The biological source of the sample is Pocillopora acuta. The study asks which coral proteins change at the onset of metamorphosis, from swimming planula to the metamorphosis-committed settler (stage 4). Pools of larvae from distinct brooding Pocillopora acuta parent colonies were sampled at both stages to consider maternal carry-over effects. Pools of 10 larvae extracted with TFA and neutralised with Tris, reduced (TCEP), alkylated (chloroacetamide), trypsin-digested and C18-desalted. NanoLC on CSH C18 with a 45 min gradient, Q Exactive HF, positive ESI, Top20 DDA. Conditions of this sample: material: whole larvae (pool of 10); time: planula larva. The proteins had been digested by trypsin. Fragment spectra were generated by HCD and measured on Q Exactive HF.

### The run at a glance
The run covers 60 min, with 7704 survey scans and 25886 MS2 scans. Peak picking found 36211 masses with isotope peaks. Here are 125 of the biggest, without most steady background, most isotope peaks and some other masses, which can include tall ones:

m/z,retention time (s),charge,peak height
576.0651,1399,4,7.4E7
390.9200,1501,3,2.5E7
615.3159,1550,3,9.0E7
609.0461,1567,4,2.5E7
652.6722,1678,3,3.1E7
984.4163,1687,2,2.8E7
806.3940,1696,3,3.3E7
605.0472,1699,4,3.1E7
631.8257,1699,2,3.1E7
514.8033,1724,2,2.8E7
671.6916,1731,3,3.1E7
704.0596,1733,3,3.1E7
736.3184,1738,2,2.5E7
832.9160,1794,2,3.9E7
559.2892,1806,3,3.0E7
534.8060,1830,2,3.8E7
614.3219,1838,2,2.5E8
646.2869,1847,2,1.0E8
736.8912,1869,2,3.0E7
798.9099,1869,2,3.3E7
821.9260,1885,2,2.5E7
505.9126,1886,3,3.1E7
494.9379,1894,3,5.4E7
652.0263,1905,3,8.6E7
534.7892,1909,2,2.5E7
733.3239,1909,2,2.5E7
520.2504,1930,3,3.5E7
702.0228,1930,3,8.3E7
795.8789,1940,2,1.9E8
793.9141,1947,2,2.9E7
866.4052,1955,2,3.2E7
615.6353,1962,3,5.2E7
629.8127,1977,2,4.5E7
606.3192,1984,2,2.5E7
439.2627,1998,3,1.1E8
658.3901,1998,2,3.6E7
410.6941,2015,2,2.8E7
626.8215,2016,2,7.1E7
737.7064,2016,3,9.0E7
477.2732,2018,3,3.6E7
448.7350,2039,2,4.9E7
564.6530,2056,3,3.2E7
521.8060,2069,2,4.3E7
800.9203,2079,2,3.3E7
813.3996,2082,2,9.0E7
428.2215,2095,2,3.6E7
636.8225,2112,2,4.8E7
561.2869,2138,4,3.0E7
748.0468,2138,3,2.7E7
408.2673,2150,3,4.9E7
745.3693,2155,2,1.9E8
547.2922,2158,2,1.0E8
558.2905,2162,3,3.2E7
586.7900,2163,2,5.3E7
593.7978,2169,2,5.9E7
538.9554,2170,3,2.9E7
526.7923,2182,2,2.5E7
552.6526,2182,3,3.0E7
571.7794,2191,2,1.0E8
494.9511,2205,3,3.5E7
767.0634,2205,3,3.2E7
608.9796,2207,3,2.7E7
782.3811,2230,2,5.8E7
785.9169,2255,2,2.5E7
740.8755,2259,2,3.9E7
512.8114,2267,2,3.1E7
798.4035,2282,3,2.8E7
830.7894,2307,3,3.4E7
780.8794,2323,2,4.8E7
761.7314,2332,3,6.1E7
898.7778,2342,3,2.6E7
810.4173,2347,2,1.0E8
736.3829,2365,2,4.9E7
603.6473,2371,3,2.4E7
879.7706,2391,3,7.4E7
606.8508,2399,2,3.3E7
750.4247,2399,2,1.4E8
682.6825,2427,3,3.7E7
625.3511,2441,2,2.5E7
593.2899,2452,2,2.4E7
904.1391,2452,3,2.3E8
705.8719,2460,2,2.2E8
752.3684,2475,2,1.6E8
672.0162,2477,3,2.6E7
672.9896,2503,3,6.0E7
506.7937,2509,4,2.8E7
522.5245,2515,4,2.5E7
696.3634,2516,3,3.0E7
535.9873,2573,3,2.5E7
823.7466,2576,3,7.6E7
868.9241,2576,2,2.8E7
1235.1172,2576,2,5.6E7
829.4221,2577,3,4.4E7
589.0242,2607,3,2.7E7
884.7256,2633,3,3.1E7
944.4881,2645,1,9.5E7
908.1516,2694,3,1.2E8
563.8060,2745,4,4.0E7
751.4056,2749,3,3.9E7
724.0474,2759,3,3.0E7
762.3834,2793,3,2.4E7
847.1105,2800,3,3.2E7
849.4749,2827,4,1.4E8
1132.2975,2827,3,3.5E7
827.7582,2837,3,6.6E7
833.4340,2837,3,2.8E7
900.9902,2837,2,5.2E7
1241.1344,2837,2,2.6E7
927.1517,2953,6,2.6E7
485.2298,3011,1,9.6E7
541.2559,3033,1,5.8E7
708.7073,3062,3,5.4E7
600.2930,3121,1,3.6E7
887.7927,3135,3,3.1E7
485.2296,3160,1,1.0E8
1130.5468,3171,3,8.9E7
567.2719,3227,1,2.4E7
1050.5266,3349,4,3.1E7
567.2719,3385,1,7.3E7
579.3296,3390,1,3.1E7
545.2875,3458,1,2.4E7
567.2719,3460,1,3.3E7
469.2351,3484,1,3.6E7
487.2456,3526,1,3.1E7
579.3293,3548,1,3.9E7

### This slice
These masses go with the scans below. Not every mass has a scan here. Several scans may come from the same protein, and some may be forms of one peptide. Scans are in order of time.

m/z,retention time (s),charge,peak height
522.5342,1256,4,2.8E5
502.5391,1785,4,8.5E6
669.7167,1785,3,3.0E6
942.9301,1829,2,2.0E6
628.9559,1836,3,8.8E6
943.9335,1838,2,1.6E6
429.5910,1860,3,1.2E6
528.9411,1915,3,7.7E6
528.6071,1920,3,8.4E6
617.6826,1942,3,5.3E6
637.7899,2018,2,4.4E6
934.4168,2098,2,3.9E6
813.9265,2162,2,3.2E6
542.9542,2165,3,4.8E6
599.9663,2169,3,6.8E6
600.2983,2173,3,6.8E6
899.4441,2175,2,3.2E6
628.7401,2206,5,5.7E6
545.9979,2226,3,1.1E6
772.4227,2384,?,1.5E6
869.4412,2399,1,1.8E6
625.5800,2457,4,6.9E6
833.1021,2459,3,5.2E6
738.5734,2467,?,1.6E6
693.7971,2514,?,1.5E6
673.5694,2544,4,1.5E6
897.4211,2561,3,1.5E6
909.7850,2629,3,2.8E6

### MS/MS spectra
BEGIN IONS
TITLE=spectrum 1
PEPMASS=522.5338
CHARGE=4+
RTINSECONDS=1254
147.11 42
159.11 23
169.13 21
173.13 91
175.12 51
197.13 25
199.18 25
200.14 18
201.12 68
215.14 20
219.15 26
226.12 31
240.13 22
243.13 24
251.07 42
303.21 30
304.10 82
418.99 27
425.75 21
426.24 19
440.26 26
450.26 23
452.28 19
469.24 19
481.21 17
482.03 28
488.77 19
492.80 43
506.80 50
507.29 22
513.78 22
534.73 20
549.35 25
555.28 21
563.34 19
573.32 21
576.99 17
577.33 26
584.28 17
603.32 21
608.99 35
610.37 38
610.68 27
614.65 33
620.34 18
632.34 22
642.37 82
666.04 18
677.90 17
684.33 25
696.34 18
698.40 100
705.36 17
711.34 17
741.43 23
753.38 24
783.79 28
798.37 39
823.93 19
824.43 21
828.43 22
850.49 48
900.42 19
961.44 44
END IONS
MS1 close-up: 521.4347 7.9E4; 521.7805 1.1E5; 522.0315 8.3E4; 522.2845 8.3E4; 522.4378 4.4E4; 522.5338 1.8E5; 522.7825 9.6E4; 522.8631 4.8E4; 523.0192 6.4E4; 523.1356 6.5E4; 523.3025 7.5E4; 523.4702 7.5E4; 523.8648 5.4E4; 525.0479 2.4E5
Interpretation: TVM[+15.9949]RKGPLIIYNEDHGVK via the M+1 peak
Reliability: 0.95
Other contenders: TVMRKGP[+15.9949]LIIYNEDHGVK via the M+1 peak 0.05
Interpreted peaks for the first candidate: 147.11: y1, 173.13: a2, 201.12: b2, 440.26: y4, 450.26: b8^2+, 481.21: y8^2+, 506.80: b9^2+, 555.28: y5, 563.34: b10^2+, 632.34: b5, 684.33: y6, 798.37: y7, 823.93: b14^2+, 824.43: b14^2+ 13C, 961.44: y8

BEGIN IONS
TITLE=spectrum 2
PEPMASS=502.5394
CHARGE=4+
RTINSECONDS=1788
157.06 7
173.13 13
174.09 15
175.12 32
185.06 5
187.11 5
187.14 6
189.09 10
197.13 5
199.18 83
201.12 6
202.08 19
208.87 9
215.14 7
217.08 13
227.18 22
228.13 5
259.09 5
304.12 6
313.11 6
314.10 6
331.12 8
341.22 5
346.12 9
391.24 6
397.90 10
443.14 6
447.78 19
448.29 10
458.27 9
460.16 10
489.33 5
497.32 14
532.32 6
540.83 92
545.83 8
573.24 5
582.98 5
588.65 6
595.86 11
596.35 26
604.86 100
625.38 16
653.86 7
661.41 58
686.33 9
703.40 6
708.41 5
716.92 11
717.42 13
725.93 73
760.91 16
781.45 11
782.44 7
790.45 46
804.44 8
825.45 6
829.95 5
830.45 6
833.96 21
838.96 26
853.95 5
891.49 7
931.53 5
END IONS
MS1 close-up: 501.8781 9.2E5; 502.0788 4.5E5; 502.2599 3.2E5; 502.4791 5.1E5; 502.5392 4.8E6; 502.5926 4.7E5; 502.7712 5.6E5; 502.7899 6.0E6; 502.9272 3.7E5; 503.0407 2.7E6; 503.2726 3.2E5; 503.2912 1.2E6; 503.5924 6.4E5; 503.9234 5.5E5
Interpretation: LINSEEIQSVIRPAGPKR
Reliability: 0.99
Interpreted peaks: 174.09: int NS-CO, 175.12: y1, 187.11: int SV, 189.09: int SE-CO, 199.18: a2, 202.08: int NS, 217.08: int SE, 227.18: b2, 228.13: int IN, 259.09: int EE, 313.11: int NSE-H2O, 331.12: int NSE, 341.22: b3, 346.12: int SEE, 391.24: y7^2+, 447.78: y8^2+, 460.16: int NSEE, 497.32: y9^2+, 532.32: y10-NH3^2+, 540.83: y10^2+, 595.86: y11-H2O^2+, 596.35: y11-NH3^2+, 604.86: y11^2+, 625.38: y6, 661.41: y12^2+, 686.33: b6, 716.92: y13-H2O^2+, 717.42: y13-H2O^2+ 13C, 725.93: y13^2+, 781.45: y14-H2O^2+, 790.45: y14^2+, 804.44: b15^2+, 825.45: y15-NH3^2+, 833.96: y15^2+

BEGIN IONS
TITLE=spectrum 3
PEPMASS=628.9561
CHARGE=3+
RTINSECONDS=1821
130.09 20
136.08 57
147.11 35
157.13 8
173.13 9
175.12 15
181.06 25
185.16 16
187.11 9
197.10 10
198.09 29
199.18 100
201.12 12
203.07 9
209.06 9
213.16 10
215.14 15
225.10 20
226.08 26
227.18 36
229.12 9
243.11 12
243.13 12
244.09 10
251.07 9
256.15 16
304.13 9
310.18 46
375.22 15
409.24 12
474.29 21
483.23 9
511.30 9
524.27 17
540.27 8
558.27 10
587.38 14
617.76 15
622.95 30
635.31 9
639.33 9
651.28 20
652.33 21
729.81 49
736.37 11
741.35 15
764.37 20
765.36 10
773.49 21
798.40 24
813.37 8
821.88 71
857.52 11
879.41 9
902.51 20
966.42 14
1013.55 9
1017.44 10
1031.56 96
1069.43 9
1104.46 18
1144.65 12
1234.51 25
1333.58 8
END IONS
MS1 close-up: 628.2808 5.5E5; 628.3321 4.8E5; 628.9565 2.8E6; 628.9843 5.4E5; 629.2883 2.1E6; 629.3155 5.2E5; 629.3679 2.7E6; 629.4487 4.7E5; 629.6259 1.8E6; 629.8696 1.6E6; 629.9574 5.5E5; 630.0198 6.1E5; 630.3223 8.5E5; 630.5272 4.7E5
Interpretation: QNPDRGISDCFQDVYK
Reliability: 0.90
Interpreted peaks: 130.09: y1-NH3, 136.08: imm. Y, 147.11: y1, 173.13: int IS-CO, 201.12: int IS, 203.07: int SD, 225.10: b2-H2O, 226.08: b2-NH3, 243.11: b2, 244.09: int QD, 310.18: y2, 409.24: y3, 483.23: b9-H2O^2+, 524.27: y4, 622.95: precursor-H2O^3+, 635.31: y5-NH3, 651.28: b6-NH3, 652.33: y5, 729.81: b13-H2O^2+, 764.37: b7-NH3, 813.37: y14-NH3^2+, 821.88: y14^2+, 966.42: b9-NH3, 1017.44: y8, 1069.43: b10-NH3, 1104.46: y9

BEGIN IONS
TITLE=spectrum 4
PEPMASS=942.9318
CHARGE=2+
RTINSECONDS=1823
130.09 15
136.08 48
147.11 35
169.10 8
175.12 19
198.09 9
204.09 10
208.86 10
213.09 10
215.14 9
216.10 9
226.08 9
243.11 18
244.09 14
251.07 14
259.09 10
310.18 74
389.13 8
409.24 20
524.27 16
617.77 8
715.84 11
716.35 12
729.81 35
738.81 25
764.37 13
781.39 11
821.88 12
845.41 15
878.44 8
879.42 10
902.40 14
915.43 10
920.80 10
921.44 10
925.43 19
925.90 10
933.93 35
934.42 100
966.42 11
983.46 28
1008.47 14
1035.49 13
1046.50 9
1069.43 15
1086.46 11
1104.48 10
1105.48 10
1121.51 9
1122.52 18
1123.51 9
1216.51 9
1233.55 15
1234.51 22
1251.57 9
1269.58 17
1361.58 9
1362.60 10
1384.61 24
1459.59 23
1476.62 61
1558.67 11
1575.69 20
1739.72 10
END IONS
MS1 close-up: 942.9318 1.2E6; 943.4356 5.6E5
The same neutral mass as scan 3, in a different charge state and at about the same time. Recurring here: that scan's b2, y1, y2, y3, y4, y9 and y14^2+.
Interpretation: QNPDRGISDCFQDVYK
Reliability: 0.90
Interpreted peaks: 130.09: y1-NH3, 136.08: imm. Y, 147.11: y1, 213.09: int PD, 216.10: int QD-CO, 226.08: b2-NH3, 243.11: b2, 244.09: int QD, 310.18: y2, 409.24: y3, 524.27: y4, 715.84: y12^2+, 729.81: b13-H2O^2+, 738.81: b13^2+, 764.37: b7-NH3, 781.39: b7, 821.88: y14^2+, 902.40: y7, 933.93: precursor-H2O^2+, 934.42: precursor-NH3^2+, 966.42: b9-NH3, 983.46: b9, 1069.43: b10-NH3, 1086.46: b10, 1104.48: y9, 1105.48: y9 13C, 1216.51: b11-NH3, 1361.58: b12, 1362.60: b12 13C, 1459.59: b13-NH3, 1476.62: b13, 1558.67: b14-NH3, 1575.69: b14

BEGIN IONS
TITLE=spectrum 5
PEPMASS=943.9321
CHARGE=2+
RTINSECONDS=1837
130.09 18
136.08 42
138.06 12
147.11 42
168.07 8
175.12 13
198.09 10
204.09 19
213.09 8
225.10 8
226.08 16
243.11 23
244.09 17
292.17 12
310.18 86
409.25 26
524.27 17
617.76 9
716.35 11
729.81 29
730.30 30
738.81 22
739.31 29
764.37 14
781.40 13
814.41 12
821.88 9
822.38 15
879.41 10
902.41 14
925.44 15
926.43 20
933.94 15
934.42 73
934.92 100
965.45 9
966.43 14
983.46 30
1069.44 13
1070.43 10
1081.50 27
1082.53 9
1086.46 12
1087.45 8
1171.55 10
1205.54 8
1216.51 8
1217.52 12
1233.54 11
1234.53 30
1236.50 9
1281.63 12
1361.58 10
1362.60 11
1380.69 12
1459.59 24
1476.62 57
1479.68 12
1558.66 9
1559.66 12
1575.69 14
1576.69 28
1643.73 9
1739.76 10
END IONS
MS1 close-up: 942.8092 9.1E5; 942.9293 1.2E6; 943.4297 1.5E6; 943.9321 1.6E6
Interpretation: QNPDRGISDCFQDVYK via the M+2 peak
Reliability: 0.90
Interpreted peaks: 130.09: y1-NH3, 136.08: imm. Y, 147.11: y1, 213.09: int PD, 225.10: b2-H2O, 226.08: b2-NH3, 243.11: b2, 244.09: int QD, 292.17: y2-H2O, 310.18: y2, 409.25: y3, 524.27: y4, 729.81: b13-H2O^2+, 730.30: b13-NH3^2+, 738.81: b13^2+, 739.31: b13^2+ 13C, 764.37: b7-NH3, 781.40: b7, 821.88: y14^2+, 822.38: y14^2+ 13C, 902.41: y7, 933.94: precursor-H2O^2+, 934.42: precursor-NH3^2+, 934.92: precursor-NH3^2+ 13C, 965.45: b9-H2O, 966.43: b9-NH3, 983.46: b9, 1069.44: b10-NH3, 1086.46: b10, 1087.45: y9-NH3, 1205.54: a11, 1216.51: b11-NH3, 1217.52: b11-NH3 13C, 1233.54: b11, 1361.58: b12, 1362.60: b12 13C, 1459.59: b13-NH3, 1476.62: b13, 1558.66: b14-NH3, 1559.66: b14-NH3 13C, 1575.69: b14, 1576.69: b14 13C, 1739.76: y15-NH3

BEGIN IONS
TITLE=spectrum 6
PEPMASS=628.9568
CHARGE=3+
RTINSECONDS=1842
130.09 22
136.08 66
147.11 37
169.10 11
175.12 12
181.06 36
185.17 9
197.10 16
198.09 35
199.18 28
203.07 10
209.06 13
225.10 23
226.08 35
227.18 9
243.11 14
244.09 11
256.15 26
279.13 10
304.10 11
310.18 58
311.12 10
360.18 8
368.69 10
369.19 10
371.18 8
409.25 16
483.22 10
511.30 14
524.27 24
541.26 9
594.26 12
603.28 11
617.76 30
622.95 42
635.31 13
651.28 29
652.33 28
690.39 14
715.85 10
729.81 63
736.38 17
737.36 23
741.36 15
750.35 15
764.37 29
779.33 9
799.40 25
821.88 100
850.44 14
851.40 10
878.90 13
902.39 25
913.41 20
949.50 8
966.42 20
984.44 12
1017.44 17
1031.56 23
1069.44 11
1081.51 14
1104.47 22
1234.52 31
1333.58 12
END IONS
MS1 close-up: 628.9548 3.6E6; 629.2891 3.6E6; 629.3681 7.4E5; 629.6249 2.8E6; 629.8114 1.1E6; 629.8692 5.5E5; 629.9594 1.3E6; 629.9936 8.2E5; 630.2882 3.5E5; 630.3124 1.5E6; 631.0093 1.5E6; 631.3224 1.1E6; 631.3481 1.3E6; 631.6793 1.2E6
Same neutral mass as scan 4, at another charge and at about the same time. Recurring here: scan 4's b2, y1, y2, y3, y4, y9, y12^2+ and y14^2+.
Interpretation: QNPDRGISDCFQDVYK
Reliability: 0.90
Interpreted peaks: 130.09: y1-NH3, 136.08: imm. Y, 147.11: y1, 203.07: int SD, 225.10: b2-H2O, 226.08: b2-NH3, 243.11: b2, 244.09: int QD, 310.18: y2, 369.19: int PDR, 409.25: y3, 483.22: b9-H2O^2+, 524.27: y4, 594.26: b5-NH3, 622.95: precursor-H2O^3+, 635.31: y5-NH3, 651.28: b6-NH3, 652.33: y5, 715.85: y12^2+, 729.81: b13-H2O^2+, 764.37: b7-NH3, 779.33: b14-H2O^2+, 799.40: y6, 821.88: y14^2+, 851.40: b8-NH3, 878.90: y15^2+, 966.42: b9-NH3, 1017.44: y8, 1069.44: b10-NH3, 1104.47: y9

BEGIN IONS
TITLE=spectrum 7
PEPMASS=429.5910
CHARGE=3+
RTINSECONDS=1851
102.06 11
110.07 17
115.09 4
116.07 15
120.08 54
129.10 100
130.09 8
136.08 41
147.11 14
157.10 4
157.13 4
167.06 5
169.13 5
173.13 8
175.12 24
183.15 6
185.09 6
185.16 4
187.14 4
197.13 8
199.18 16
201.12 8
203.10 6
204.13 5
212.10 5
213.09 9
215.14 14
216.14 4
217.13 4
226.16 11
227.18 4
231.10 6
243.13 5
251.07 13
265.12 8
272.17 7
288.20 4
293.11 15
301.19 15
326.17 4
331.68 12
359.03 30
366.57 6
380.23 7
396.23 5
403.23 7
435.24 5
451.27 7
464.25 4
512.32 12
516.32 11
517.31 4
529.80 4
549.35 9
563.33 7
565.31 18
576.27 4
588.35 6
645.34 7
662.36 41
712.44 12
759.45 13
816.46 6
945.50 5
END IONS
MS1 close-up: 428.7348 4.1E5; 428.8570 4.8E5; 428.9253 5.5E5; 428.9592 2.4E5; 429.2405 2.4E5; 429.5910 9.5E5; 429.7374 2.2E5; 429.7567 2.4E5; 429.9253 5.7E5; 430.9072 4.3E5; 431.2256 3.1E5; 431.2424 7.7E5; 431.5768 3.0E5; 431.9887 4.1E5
Interpretation: GVKVQLPNYLR
Reliability: 0.99
Interpreted peaks: 129.10: a2, 136.08: imm. Y, 157.10: b2, 175.12: y1, 288.20: y2, 331.68: y5^2+, 451.27: y3, 512.32: b5, 565.31: y4, 645.34: y5-NH3, 662.36: y5

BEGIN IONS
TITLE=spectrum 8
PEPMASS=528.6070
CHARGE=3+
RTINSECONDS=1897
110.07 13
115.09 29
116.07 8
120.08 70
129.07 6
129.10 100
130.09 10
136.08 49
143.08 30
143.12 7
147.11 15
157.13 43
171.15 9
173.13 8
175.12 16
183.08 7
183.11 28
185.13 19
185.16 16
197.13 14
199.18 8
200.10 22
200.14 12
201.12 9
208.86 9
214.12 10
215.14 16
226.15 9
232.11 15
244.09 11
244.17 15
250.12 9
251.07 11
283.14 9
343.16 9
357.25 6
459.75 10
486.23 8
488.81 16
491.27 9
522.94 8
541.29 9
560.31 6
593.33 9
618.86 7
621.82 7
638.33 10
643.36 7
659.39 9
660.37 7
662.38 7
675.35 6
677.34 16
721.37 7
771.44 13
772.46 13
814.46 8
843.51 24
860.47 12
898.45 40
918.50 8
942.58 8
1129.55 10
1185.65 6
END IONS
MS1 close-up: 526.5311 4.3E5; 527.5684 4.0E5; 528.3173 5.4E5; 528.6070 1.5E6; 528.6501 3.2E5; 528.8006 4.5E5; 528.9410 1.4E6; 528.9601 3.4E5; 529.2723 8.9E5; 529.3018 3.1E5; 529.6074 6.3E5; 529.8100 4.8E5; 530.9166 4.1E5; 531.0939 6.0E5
Interpretation: AAAQICKPYFLQCK
Reliability: 0.90
Interpreted peaks: 115.09: a2, 120.08: imm. F, 129.10: y1-H2O, 130.09: y1-NH3, 136.08: imm. Y, 143.08: b2, 147.11: y1, 214.12: b3, 232.11: y2-H2O, 250.12: y2, 491.27: y4, 522.94: precursor-NH3^3+, 621.82: y10^2+, 638.33: y5, 677.34: y11-NH3^2+, 721.37: y12^2+, 898.45: y7, 1129.55: y9

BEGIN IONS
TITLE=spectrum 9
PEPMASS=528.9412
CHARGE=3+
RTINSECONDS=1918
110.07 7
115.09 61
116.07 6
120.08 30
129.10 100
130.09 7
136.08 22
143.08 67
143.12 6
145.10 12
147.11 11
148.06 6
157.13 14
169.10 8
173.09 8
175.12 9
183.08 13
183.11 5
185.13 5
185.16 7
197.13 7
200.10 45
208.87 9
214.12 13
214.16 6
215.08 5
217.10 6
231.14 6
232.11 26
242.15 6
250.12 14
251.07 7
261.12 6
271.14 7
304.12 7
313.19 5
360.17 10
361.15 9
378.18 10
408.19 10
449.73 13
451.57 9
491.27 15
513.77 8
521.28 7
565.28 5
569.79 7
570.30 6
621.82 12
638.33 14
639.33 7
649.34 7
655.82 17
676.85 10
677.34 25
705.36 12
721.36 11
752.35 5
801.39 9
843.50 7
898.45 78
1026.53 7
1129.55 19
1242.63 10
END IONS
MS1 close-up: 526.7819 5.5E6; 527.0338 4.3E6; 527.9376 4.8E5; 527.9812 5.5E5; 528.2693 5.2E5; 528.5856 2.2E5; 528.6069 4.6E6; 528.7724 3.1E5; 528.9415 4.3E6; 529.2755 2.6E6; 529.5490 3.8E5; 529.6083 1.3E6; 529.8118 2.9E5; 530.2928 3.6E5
Interpretation: AAAQICKPYFLQCK via the M+1 peak
Reliability: 0.90
Interpreted peaks: 115.09: a2, 120.08: imm. F, 129.10: y1-H2O, 130.09: y1-NH3, 136.08: imm. Y, 143.08: b2, 147.11: y1, 200.10: int AQ, 214.12: b3, 214.16: int QI-CO, 217.10: int IC, 232.11: y2-H2O, 242.15: int QI, 250.12: y2, 261.12: int PY, 271.14: int AAQ, 313.19: int AQI, 360.17: y3-H2O, 361.15: y3-NH3, 378.18: y3, 408.19: int PYF, 449.73: y7^2+, 491.27: y4, 513.77: y8^2+, 521.28: int PYFL, 565.28: y9^2+, 621.82: y10^2+, 638.33: y5, 677.34: y11-NH3^2+, 721.36: y12^2+, 898.45: y7, 1129.55: y9, 1242.63: y10

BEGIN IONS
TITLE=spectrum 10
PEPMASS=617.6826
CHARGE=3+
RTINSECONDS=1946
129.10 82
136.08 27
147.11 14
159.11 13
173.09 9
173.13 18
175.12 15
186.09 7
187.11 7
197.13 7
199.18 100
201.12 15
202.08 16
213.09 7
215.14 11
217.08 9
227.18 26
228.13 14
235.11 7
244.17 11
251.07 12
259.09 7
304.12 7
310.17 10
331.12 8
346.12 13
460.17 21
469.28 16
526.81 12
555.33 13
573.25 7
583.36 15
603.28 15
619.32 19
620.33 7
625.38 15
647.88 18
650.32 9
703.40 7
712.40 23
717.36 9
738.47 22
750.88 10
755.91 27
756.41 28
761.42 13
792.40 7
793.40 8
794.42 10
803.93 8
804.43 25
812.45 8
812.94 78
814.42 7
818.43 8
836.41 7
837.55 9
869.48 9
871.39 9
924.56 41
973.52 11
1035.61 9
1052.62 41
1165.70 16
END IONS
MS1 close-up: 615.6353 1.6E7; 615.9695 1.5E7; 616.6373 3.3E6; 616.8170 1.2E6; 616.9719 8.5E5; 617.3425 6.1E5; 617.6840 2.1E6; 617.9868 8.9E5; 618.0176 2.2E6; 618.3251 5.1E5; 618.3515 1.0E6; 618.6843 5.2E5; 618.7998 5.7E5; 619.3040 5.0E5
Compared with scan 2, this peptide measures about 156.10 Da lighter. Shared peaks include that scan's b2. Shifted by that mass, divided by the ion's charge: scan 2's y6 to 469.28 (y5 here), y11^2+ to 526.81 (y10^2+ here), y12^2+ to 583.36 (y11^2+ here), y13^2+ to 647.88 (y12^2+ here), y14^2+ to 712.40 (y13^2+ here).
Interpretation: LINSEEIQSVIRPAGPK
Reliability: 0.99
Interpreted peaks: 129.10: y1-H2O, 147.11: y1, 159.11: int SV-CO, 187.11: int SV, 199.18: a2, 202.08: int NS, 227.18: b2, 228.13: int IN, 244.17: y2, 259.09: int EE, 331.12: int NSE, 346.12: int SEE, 460.17: int NSEE, 469.28: y5, 526.81: y10^2+, 583.36: y11^2+, 625.38: y6, 647.88: y12^2+, 703.40: y13-H2O^2+, 712.40: y13^2+, 738.47: y7, 755.91: y14^2+, 756.41: y14^2+ 13C, 803.93: y15-H2O^2+, 812.94: y15^2+, 869.48: y16^2+, 924.56: y9, 1052.62: y10, 1165.70: y11

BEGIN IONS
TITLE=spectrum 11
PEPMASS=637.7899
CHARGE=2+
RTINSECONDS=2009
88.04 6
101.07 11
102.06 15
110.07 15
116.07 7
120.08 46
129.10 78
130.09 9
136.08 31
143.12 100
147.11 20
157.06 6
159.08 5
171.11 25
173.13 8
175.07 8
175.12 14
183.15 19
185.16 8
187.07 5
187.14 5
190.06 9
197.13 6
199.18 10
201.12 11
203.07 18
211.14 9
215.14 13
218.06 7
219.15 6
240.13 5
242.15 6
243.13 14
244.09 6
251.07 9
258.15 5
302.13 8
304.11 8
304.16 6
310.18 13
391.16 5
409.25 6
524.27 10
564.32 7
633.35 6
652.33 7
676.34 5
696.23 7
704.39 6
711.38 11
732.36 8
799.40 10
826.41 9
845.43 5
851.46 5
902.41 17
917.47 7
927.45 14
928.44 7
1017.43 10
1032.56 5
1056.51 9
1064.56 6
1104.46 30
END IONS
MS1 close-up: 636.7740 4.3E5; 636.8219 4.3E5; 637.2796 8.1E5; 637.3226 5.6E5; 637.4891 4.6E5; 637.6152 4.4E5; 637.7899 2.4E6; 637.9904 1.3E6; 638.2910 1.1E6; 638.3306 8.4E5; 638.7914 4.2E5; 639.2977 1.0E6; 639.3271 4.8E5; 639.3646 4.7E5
Compared with scan 3, the neutral mass is about 610.28 Da lighter. Recurring here: scan 3's y1, y2, y3, y4, y5, y8 and y9.
Interpretation: GISDCFQDVYK
Reliability: 0.90
Interpreted peaks: 88.04: imm. D, 101.07: imm. Q, 120.08: imm. F, 129.10: y1-H2O, 130.09: y1-NH3, 136.08: imm. Y, 143.12: a2, 147.11: y1, 171.11: b2, 173.13: int IS-CO, 175.07: int SD-CO, 201.12: int IS, 203.07: int SD, 240.13: b3-H2O, 244.09: int QD, 258.15: b3, 310.18: y2, 391.16: int FQD, 409.25: y3, 524.27: y4, 652.33: y5, 799.40: y6, 902.41: y7, 1017.43: y8, 1104.46: y9

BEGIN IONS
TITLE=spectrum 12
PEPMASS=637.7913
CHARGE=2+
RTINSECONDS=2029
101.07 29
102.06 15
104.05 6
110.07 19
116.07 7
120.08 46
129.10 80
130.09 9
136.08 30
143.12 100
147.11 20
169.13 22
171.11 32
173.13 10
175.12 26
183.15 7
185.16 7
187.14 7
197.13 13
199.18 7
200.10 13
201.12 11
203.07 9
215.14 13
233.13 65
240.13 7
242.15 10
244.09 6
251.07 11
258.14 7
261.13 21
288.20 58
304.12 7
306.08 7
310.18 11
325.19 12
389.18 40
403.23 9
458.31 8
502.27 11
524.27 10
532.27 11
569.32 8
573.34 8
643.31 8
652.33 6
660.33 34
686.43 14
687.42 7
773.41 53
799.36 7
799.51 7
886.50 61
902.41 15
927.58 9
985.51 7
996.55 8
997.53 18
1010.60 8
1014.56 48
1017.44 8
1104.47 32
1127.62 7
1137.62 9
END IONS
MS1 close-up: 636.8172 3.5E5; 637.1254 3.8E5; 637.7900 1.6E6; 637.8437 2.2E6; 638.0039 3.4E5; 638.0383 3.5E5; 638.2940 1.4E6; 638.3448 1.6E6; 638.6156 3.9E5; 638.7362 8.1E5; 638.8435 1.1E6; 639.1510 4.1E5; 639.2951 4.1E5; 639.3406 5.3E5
Same precursor as scan 11 and at about the same time. Recurring here: scan 11's b3, y1, y2, y4, y5, y7, y8 and y9.
Interpretation: GISDCFQDVYK
Reliability: 0.90
Interpreted peaks: 101.07: imm. Q, 120.08: imm. F, 129.10: y1-H2O, 130.09: y1-NH3, 136.08: imm. Y, 143.12: a2, 147.11: y1, 171.11: b2, 240.13: b3-H2O, 258.14: b3, 306.08: int SDC, 310.18: y2, 524.27: y4, 652.33: y5, 902.41: y7, 1017.44: y8, 1104.47: y9

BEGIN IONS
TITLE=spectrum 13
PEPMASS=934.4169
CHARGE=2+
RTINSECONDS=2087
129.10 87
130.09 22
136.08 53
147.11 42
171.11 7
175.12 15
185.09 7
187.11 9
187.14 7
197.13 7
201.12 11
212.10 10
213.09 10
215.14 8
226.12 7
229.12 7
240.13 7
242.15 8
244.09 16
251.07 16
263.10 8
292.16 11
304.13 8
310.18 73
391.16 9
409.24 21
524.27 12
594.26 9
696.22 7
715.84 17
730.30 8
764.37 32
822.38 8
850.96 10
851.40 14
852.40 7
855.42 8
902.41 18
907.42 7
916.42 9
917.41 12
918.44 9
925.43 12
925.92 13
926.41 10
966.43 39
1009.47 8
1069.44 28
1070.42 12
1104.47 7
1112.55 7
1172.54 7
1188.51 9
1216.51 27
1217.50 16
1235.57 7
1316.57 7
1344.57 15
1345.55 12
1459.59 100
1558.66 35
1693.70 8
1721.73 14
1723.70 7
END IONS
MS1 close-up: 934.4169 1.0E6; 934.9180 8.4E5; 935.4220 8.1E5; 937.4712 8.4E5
Compared with scan 3, this peptide measures about 17.03 Da lighter. The peaks in common include scan 3's y1, y2, y3, y4 and y9.
Interpretation: [-17.0265]-QNPDRGISDCFQDVYK
Reliability: 0.90
Interpreted peaks: 129.10: y1-H2O, 130.09: y1-NH3, 136.08: imm. Y, 147.11: y1, 171.11: int GI, 185.09: int PD-CO, 201.12: int IS, 212.10: int NP, 213.09: int PD, 244.09: int QD, 292.16: y2-H2O, 310.18: y2, 409.24: y3, 524.27: y4, 594.26: b5, 715.84: y12^2+, 730.30: b13^2+, 764.37: b7, 851.40: b8, 902.41: y7, 925.92: precursor-NH3^2+, 966.43: b9, 1069.44: b10, 1104.47: y9, 1188.51: a11, 1216.51: b11, 1316.57: a12, 1344.57: b12, 1459.59: b13, 1558.66: b14, 1721.73: b15

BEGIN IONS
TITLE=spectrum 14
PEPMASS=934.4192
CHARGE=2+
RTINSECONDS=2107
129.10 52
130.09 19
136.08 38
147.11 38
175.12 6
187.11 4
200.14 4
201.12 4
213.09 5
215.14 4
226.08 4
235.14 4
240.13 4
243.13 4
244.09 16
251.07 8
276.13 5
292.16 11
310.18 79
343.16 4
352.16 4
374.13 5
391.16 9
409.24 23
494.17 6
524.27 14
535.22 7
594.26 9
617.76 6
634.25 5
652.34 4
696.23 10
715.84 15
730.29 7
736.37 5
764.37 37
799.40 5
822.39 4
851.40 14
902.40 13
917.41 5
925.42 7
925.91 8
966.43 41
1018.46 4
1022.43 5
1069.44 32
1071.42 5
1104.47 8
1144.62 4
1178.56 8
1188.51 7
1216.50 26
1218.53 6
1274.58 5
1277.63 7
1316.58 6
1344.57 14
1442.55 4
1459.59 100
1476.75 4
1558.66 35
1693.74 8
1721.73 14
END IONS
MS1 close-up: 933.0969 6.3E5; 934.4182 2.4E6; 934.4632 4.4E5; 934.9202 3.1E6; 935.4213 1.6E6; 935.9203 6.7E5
Same precursor as scan 13 and at about the same time. The peaks in common include scan 13's b15, y1, y2, y3, y4, y7, y9 and y12^2+.
Interpretation: [-17.0265]-QNPDRGISDCFQDVYK
Reliability: 0.90
Interpreted peaks: 129.10: y1-H2O, 130.09: y1-NH3, 136.08: imm. Y, 147.11: y1, 201.12: int IS, 213.09: int PD, 226.08: b2, 244.09: int QD, 276.13: int FQ, 292.16: y2-H2O, 310.18: y2, 343.16: int QDV, 391.16: int FQD, 409.24: y3, 494.17: int DCFQ, 524.27: y4, 535.22: b10^2+, 594.26: b5, 715.84: y12^2+, 730.29: b13^2+, 736.37: a7, 764.37: b7, 799.40: y6, 851.40: b8, 902.40: y7, 925.42: precursor-H2O^2+, 925.91: precursor-NH3^2+, 966.43: b9, 1069.44: b10, 1104.47: y9, 1188.51: a11, 1216.50: b11, 1274.58: y11, 1344.57: b12, 1442.55: b13-NH3, 1459.59: b13, 1558.66: b14, 1693.74: a15, 1721.73: b15

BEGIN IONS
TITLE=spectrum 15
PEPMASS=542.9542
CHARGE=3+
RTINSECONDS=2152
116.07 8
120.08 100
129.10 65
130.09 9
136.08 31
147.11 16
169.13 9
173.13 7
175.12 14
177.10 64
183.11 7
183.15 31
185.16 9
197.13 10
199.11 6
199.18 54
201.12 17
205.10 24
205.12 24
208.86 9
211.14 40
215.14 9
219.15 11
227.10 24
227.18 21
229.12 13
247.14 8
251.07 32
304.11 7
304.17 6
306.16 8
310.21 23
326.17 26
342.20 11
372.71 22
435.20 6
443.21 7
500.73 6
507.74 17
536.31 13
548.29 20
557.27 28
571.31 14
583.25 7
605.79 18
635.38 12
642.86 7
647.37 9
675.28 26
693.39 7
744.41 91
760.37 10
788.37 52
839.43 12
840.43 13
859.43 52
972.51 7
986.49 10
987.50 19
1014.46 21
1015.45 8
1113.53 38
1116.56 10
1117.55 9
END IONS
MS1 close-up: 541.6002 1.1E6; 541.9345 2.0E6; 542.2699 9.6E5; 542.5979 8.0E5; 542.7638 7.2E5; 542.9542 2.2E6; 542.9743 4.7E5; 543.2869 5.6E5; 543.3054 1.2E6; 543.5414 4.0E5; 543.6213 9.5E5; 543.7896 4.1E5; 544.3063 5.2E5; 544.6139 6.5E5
Interpretation: GHHVDEIPEVPLVVS
Reliability: 0.99
Interpreted peaks: 205.12: y2, 443.21: b8^2+, 507.74: b9^2+, 557.27: b10^2+, 605.79: b11^2+, 675.28: b6, 760.37: a7, 788.37: b7, 1014.46: b9, 1113.53: b10

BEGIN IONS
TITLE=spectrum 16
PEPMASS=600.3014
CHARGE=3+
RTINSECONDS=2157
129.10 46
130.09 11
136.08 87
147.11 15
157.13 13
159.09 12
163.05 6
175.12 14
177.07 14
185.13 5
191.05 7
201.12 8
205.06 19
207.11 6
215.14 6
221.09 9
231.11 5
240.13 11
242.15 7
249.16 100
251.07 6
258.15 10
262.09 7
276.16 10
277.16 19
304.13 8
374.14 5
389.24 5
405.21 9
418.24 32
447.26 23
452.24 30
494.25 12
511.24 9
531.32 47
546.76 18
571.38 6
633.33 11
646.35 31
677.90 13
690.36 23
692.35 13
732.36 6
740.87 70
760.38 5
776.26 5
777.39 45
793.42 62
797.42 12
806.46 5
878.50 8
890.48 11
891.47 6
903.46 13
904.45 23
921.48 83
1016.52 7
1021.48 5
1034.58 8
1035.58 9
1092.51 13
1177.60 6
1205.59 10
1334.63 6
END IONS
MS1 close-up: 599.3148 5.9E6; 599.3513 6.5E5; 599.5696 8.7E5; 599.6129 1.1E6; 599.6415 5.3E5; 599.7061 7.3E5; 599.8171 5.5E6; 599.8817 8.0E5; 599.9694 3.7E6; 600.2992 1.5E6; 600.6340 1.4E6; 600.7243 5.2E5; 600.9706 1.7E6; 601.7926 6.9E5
Interpretation: TCIPSFREEFQAIEK via the M+1 peak
Reliability: 0.90
Interpreted peaks: 129.10: y1-H2O, 130.09: y1-NH3, 147.11: y1, 177.07: a2, 205.06: b2, 258.15: y2-H2O, 276.16: y2, 389.24: y3, 494.25: y12^3+, 692.35: y11^2+, 732.36: y12-NH3^2+, 740.87: y12^2+, 797.42: y13^2+

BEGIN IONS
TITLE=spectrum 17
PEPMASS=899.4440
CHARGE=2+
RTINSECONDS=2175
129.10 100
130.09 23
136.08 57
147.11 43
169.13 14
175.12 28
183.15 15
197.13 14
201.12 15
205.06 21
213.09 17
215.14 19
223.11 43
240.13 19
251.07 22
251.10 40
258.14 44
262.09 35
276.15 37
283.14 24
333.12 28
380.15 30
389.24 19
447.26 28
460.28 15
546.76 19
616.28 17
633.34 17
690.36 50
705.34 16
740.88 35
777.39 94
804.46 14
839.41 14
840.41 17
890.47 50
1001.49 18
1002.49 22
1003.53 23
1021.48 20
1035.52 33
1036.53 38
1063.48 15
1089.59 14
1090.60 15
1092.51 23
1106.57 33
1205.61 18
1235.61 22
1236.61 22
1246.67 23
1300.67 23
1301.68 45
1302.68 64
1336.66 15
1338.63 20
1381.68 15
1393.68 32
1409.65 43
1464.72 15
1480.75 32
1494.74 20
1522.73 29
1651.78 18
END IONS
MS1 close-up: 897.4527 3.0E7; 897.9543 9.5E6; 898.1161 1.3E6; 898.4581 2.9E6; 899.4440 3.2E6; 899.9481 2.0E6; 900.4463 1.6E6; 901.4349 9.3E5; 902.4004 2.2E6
Interpretation: TCIPSFREEFQAIEK
Reliability: 0.90
Interpreted peaks: 129.10: y1-H2O, 130.09: y1-NH3, 147.11: y1, 205.06: b2, 258.14: y2-H2O, 276.15: y2, 389.24: y3, 460.28: y4, 705.34: b12^2+, 740.88: y12^2+, 840.41: y14-NH3^2+, 1063.48: b9, 1338.63: b11, 1409.65: b12, 1480.75: y12, 1494.74: a13, 1522.73: b13, 1651.78: b14

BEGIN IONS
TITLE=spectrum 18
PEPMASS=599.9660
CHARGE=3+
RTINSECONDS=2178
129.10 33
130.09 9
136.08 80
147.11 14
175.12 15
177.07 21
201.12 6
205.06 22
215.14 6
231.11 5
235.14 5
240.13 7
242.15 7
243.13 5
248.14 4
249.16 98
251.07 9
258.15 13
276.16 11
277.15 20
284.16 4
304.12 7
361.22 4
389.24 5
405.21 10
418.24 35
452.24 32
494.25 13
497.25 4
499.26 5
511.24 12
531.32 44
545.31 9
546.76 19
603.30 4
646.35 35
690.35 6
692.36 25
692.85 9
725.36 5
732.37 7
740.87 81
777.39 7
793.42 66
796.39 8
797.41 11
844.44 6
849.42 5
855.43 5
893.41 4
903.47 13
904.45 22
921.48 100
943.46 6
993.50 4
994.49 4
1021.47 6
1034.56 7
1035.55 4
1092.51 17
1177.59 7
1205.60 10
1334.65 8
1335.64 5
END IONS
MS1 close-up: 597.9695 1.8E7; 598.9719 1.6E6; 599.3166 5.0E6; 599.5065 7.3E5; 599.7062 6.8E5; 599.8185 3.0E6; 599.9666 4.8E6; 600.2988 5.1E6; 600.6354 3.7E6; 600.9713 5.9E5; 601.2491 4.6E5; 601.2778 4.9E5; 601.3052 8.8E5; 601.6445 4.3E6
The same neutral mass as scan 17, in a different charge state and at about the same time. Recurring here: that scan's b2, y1, y2, y3 and y12^2+.
Interpretation: TCIPSFREEFQAIEK
Reliability: 0.90
Interpreted peaks: 129.10: y1-H2O, 130.09: y1-NH3, 147.11: y1, 177.07: a2, 205.06: b2, 258.15: y2-H2O, 276.16: y2, 389.24: y3, 494.25: y12^3+, 497.25: y8^2+, 692.36: y11^2+, 732.37: y12-NH3^2+, 740.87: y12^2+, 797.41: y13^2+, 993.50: y8

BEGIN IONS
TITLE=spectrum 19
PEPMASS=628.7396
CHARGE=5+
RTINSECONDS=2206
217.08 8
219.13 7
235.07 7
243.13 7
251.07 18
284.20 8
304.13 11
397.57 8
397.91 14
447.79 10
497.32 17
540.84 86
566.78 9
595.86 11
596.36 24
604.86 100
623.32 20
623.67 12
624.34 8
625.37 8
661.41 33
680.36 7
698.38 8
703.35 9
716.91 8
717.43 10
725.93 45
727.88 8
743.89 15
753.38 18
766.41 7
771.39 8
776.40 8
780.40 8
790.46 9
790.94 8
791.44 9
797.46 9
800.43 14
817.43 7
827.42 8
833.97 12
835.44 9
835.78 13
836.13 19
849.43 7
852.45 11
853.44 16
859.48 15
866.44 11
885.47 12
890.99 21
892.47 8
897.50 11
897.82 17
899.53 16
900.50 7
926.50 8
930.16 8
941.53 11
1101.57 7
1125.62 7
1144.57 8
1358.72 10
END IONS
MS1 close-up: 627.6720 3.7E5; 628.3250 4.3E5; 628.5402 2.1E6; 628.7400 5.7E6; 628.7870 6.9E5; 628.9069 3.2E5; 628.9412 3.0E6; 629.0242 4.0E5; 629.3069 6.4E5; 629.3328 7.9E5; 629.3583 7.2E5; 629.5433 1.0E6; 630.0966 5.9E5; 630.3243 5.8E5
Interpretation: TIM[+15.9949]SNADLNRLINSEEIQSVIRPAGPKR via the M+1 peak
Reliability: 0.99
Interpreted peaks: 217.08: int SE, 235.07: int M[+15.9949]S, 243.13: int EI, 447.79: y8^2+, 497.32: y9^2+, 540.84: y10^2+, 566.78: b10^2+, 595.86: y11-H2O^2+, 596.36: y11-NH3^2+, 604.86: y11^2+, 623.32: b11^2+, 625.37: y6, 661.41: y12^2+, 725.93: y13^2+, 727.88: b13-H2O^2+, 771.39: b14-H2O^2+, 780.40: b14^2+, 790.46: y14^2+, 797.46: y21^3+, 833.97: y15^2+, 859.48: y23^3+, 890.99: y16^2+, 897.50: y24^3+, 926.50: y25^3+, 1358.72: b12

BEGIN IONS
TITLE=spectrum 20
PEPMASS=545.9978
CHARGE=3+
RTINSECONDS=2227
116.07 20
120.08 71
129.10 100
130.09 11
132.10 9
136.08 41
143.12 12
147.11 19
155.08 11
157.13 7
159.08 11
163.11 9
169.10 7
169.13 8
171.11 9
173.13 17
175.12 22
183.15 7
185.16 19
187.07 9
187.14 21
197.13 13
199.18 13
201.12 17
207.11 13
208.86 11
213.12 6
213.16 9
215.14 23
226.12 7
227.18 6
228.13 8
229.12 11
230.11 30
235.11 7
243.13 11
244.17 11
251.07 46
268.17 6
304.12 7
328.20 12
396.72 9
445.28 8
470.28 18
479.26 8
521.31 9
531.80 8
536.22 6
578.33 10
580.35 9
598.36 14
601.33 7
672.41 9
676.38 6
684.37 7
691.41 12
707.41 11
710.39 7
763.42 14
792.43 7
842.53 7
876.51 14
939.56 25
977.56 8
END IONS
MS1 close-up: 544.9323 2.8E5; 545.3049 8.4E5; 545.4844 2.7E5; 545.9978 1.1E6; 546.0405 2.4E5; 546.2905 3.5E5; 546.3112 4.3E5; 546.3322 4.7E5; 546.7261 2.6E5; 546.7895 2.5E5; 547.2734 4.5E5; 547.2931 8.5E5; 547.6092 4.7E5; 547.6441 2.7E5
Interpretation: EIKNLVPGLNLVQAK
Reliability: 0.90
Interpreted peaks: 129.10: y1-H2O, 130.09: y1-NH3, 147.11: y1, 201.12: y2-NH3, 215.14: a2, 243.13: b2, 328.20: y6-NH3^2+, 445.28: y4, 470.28: y9^2+, 580.35: b5-H2O, 598.36: b5, 672.41: y6, 939.56: y9

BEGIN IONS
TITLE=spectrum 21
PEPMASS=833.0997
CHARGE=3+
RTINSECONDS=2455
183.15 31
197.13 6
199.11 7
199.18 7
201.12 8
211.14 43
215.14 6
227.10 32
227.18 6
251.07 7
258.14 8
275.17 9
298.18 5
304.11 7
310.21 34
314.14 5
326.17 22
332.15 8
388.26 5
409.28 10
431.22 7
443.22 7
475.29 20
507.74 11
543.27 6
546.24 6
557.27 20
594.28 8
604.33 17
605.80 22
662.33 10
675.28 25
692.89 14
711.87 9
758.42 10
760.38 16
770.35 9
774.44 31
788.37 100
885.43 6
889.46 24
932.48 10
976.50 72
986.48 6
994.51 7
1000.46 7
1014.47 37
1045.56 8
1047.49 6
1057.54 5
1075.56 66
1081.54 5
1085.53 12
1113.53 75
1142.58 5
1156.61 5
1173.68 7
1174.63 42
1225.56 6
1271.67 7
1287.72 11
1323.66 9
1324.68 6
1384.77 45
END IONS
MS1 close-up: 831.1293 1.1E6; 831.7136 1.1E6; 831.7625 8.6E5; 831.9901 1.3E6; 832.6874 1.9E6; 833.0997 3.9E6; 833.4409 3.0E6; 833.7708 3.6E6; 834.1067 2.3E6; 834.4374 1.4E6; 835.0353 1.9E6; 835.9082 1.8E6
Relative to scan 15, the neutral mass is about 870.44 Da heavier. Shared peaks include scan 15's b6, b7, b8^2+, b9, b9^2+, b10, b10^2+ and b11^2+. Shifted by that mass: scan 15's y2 to 1075.56 (y10 here).
Interpretation: GHHVDEIPEVPLVVSDGIESLQK
Reliability: 0.99
Interpreted peaks: 183.15: int IP-CO, 197.13: int VP, 199.11: int PE-CO, 201.12: int SL, 211.14: int IP, 227.10: int PE, 258.14: y2-NH3, 275.17: y2, 310.21: int VPL, 314.14: b3-H2O, 326.17: int PEV, 332.15: b3, 388.26: y3, 409.28: int VPLV, 431.22: b4, 443.22: b8^2+, 475.29: y4, 507.74: b9^2+, 546.24: b5, 557.27: b10^2+, 604.33: y5, 605.80: b11^2+, 662.33: b12^2+, 675.28: b6, 692.89: y13^2+, 711.87: b13^2+, 760.38: a7, 770.35: b7-H2O, 774.44: y7, 788.37: b7, 885.43: b8, 889.46: y8, 976.50: y9, 1014.47: b9, 1075.56: y10, 1085.53: a10, 1113.53: b10, 1156.61: y11-H2O, 1174.63: y11, 1287.72: y12, 1323.66: b12, 1384.77: y13

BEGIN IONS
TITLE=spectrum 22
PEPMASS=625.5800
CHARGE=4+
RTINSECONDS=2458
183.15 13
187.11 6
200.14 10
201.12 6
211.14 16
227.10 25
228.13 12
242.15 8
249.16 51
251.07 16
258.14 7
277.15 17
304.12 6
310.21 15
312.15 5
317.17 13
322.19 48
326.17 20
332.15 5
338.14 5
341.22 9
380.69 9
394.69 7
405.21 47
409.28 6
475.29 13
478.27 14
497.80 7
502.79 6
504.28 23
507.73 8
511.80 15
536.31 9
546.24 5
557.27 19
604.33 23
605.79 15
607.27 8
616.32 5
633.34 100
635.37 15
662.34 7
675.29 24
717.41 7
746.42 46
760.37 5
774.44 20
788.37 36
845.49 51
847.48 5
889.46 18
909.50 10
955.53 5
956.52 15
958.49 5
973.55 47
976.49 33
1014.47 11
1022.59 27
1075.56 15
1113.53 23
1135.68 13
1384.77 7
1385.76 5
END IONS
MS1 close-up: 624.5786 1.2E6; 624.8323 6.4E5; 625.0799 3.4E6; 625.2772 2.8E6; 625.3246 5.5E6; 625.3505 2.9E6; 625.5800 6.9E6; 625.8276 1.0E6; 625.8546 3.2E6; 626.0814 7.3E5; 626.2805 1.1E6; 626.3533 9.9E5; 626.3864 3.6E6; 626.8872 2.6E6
Interpretation: GHHVDEIPEVPLVVSDGIESLQK via the M+2 peak
Reliability: 0.99
Interpreted peaks: 258.14: y2-NH3, 310.21: int VPL, 326.17: int PEV, 332.15: b3, 338.14: b6^2+, 394.69: b7^2+, 409.28: int VPLV, 475.29: y4, 507.73: b9^2+, 536.31: int PEVPL, 546.24: b5, 557.27: b10^2+, 604.33: y5, 605.79: b11^2+, 635.37: int PEVPLV, 662.34: b12^2+, 675.29: b6, 717.41: y6, 774.44: y7, 788.37: b7, 889.46: y8, 958.49: y9-H2O, 976.49: y9, 1014.47: b9, 1075.56: y10, 1113.53: b10, 1384.77: y13

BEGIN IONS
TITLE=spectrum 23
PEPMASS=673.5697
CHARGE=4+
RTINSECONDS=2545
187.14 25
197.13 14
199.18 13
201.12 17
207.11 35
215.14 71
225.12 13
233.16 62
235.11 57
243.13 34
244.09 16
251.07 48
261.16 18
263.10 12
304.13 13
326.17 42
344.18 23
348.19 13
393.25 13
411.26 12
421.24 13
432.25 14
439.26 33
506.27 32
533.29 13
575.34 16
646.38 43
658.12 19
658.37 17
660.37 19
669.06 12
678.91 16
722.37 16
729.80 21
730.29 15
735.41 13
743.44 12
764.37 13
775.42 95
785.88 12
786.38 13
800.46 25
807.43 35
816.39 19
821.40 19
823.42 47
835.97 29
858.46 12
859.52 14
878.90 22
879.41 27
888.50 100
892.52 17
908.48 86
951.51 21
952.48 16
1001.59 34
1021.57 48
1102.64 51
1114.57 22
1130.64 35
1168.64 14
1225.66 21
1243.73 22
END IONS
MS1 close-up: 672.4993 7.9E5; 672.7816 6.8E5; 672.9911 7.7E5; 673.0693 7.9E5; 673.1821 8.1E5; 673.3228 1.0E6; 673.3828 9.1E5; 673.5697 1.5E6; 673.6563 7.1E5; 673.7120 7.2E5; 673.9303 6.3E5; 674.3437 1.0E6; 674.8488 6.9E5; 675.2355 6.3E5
Interpretation: QNPDRGISDCFQDVYKTCIPSFR via the M+2 peak
Reliability: 0.70
Other contenders: QN[+0.9840]PDRGISDCFQDVYKTCIPSFR via the M+1 peak 0.15; other 0.15
Interpreted peaks for the first candidate: 506.27: y4, 722.37: y6, 729.80: b13-H2O^2+, 764.37: b7-NH3, 816.39: y21^3+, 823.42: y7, 951.51: y8, 1114.57: y9

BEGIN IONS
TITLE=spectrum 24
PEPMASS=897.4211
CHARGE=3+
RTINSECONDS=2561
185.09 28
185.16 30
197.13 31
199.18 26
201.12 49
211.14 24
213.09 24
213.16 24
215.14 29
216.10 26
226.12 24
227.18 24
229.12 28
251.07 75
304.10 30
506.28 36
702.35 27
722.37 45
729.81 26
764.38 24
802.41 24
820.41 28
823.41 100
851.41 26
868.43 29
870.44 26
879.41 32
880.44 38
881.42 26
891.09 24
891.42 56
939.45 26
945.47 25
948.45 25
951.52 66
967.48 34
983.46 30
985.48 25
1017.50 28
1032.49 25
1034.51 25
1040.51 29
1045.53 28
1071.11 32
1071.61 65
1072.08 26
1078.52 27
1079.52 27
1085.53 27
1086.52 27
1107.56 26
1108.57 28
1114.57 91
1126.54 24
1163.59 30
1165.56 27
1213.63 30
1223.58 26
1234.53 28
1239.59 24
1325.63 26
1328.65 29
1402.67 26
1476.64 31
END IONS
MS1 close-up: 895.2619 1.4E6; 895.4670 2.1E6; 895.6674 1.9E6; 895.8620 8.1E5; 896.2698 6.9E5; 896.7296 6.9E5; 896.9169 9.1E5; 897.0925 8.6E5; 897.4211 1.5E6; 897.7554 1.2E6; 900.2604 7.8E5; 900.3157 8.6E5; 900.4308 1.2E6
Interpretation: QNPDRGISDCFQDVYKTCIPSFR via the M+1 peak
Reliability: 0.90
Interpreted peaks: 506.28: y4, 722.37: y6, 729.81: b13-H2O^2+, 764.38: b7-NH3, 802.41: y13^2+, 823.41: y7, 851.41: b8-NH3, 868.43: b8, 891.09: precursor-H2O^3+, 891.42: precursor-NH3^3+, 951.52: y8, 983.46: b9, 1114.57: y9, 1476.64: b13

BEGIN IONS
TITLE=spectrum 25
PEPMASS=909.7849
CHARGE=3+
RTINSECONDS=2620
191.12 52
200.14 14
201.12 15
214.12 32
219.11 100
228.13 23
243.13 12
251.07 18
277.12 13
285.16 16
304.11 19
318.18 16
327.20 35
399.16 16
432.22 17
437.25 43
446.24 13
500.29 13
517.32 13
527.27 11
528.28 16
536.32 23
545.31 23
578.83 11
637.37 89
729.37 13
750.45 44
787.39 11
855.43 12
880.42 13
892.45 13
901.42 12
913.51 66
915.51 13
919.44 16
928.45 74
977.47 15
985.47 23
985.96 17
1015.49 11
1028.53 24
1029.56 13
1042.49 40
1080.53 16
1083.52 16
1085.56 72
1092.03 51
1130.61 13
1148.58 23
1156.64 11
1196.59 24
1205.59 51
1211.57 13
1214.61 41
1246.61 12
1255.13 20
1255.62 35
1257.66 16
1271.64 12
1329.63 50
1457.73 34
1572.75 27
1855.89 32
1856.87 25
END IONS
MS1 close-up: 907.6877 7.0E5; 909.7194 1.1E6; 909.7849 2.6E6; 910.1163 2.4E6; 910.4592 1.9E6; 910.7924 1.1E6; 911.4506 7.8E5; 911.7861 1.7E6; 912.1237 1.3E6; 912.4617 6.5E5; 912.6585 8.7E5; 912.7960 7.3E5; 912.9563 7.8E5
Interpretation: FAVNLVNNPWDKDEGDYITVYVR
Reliability: 0.99
Interpreted peaks: 191.12: a2, 200.14: int NL-CO, 201.12: int TV, 214.12: int VN, 219.11: b2, 228.13: int NL, 285.16: int AVN, 318.18: b3, 327.20: int VNL, 399.16: int PWD, 432.22: b4, 437.25: y3, 517.32: a5, 527.27: int PWDK, 528.28: b5-NH3, 536.32: y4, 545.31: b5, 637.37: y5, 729.37: y12^2+, 750.45: y6, 855.43: b8-NH3, 913.51: y7, 919.44: y15-H2O^2+, 928.45: y15^2+, 985.47: y16^2+, 1028.53: y8, 1042.49: y17^2+, 1083.52: y18-NH3^2+, 1085.56: y9, 1092.03: y18^2+, 1196.59: y10-H2O, 1205.59: y20^2+, 1214.61: y10, 1246.61: y21-NH3^2+, 1255.13: y21^2+, 1255.62: y21^2+ 13C, 1329.63: y11, 1457.73: y12, 1572.75: y13, 1855.89: y15

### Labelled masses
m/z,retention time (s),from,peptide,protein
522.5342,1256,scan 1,TVM[+15.9949]RKGPLIIYNEDHGVK via the M+1 peak (site uncertain),Large ribosomal subunit protein uL4 C-terminal domain-containing protein (A0A3M6U651)
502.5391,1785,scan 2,LINSEEIQSVIRPAGPKR,Large ribosomal subunit protein uL4 C-terminal domain-containing protein (A0A3M6U651)
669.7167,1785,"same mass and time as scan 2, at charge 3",LINSEEIQSVIRPAGPKR,Large ribosomal subunit protein uL4 C-terminal domain-containing protein (A0A3M6U651)
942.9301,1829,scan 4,QNPDRGISDCFQDVYK,IMS import disulfide relay-system CHCH-CHCH-like Cx9C domain-containing protein (A0AAU9WIG2)
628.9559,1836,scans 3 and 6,QNPDRGISDCFQDVYK,IMS import disulfide relay-system CHCH-CHCH-like Cx9C domain-containing protein (A0AAU9WIG2)
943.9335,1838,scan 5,QNPDRGISDCFQDVYK via the M+2 peak,IMS import disulfide relay-system CHCH-CHCH-like Cx9C domain-containing protein (A0AAU9WIG2)
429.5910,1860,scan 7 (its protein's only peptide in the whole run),GVKVQLPNYLR,CDGSH iron-sulfur domain-containing protein 2 homologue (A0A3M6TGR7) (rests on one peptide)
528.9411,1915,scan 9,AAAQICKPYFLQCK via the M+1 peak,IMS import disulfide relay-system CHCH-CHCH-like Cx9C domain-containing protein (A0AAU9WIG2)
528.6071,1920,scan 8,AAAQICKPYFLQCK,IMS import disulfide relay-system CHCH-CHCH-like Cx9C domain-containing protein (A0AAU9WIG2)
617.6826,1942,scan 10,LINSEEIQSVIRPAGPK,Large ribosomal subunit protein uL4 C-terminal domain-containing protein (A0A3M6U651)
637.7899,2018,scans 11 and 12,GISDCFQDVYK,IMS import disulfide relay-system CHCH-CHCH-like Cx9C domain-containing protein (A0AAU9WIG2)
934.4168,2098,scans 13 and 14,[-17.0265]-QNPDRGISDCFQDVYK,IMS import disulfide relay-system CHCH-CHCH-like Cx9C domain-containing protein (A0AAU9WIG2)
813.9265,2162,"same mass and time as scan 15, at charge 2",GHHVDEIPEVPLVVS,Large ribosomal subunit protein uL4 C-terminal domain-containing protein (A0A3M6U651)
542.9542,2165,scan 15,GHHVDEIPEVPLVVS,Large ribosomal subunit protein uL4 C-terminal domain-containing protein (A0A3M6U651)
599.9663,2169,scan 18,TCIPSFREEFQAIEK,IMS import disulfide relay-system CHCH-CHCH-like Cx9C domain-containing protein (A0AAU9WIG2)
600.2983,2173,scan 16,TCIPSFREEFQAIEK via the M+1 peak,IMS import disulfide relay-system CHCH-CHCH-like Cx9C domain-containing protein (A0AAU9WIG2)
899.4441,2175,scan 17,TCIPSFREEFQAIEK,IMS import disulfide relay-system CHCH-CHCH-like Cx9C domain-containing protein (A0AAU9WIG2)
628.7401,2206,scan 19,TIM[+15.9949]SNADLNRLINSEEIQSVIRPAGPKR via the M+1 peak,Large ribosomal subunit protein uL4 C-terminal domain-containing protein (A0A3M6U651)
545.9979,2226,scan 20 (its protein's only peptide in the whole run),EIKNLVPGLNLVQAK,Large ribosomal subunit protein bL12m (A0A3M6UG73) (rests on one peptide)
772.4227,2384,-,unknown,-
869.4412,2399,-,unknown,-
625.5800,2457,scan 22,GHHVDEIPEVPLVVSDGIESLQK via the M+2 peak,Large ribosomal subunit protein uL4 C-terminal domain-containing protein (A0A3M6U651)
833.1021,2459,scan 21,GHHVDEIPEVPLVVSDGIESLQK,Large ribosomal subunit protein uL4 C-terminal domain-containing protein (A0A3M6U651)
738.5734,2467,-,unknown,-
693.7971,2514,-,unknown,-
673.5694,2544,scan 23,QNPDRGISDCFQDVYKTCIPSFR via the M+2 peak (uncertain),IMS import disulfide relay-system CHCH-CHCH-like Cx9C domain-containing protein (A0AAU9WIG2)
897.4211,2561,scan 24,QNPDRGISDCFQDVYKTCIPSFR via the M+1 peak,IMS import disulfide relay-system CHCH-CHCH-like Cx9C domain-containing protein (A0AAU9WIG2)
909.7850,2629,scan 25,FAVNLVNNPWDKDEGDYITVYVR,PKD/REJ-like domain-containing protein (A0A3M6T5J2)

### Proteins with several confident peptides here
- Scans 1, 2, 10, 15, 19, 21 and 22: 6 peptides of Large ribosomal subunit protein uL4 C-terminal domain-containing protein (pdam_00003887, A0A3M6U651, Pocillopora damicornis). These scans cover residues 138-160, 198-215 and 279-306 of its 359 residues.
- Scans 3, 4, 5, 6, 8, 9, 11, 12, 13, 14, 16, 17, 18, 23 and 24: 5 peptides of IMS import disulfide relay-system CHCH-CHCH-like Cx9C domain-containing protein (PMEA_00005946, A0AAU9WIG2, Pocillopora meandrina). These scans cover residues 28-72 of its 94 residues.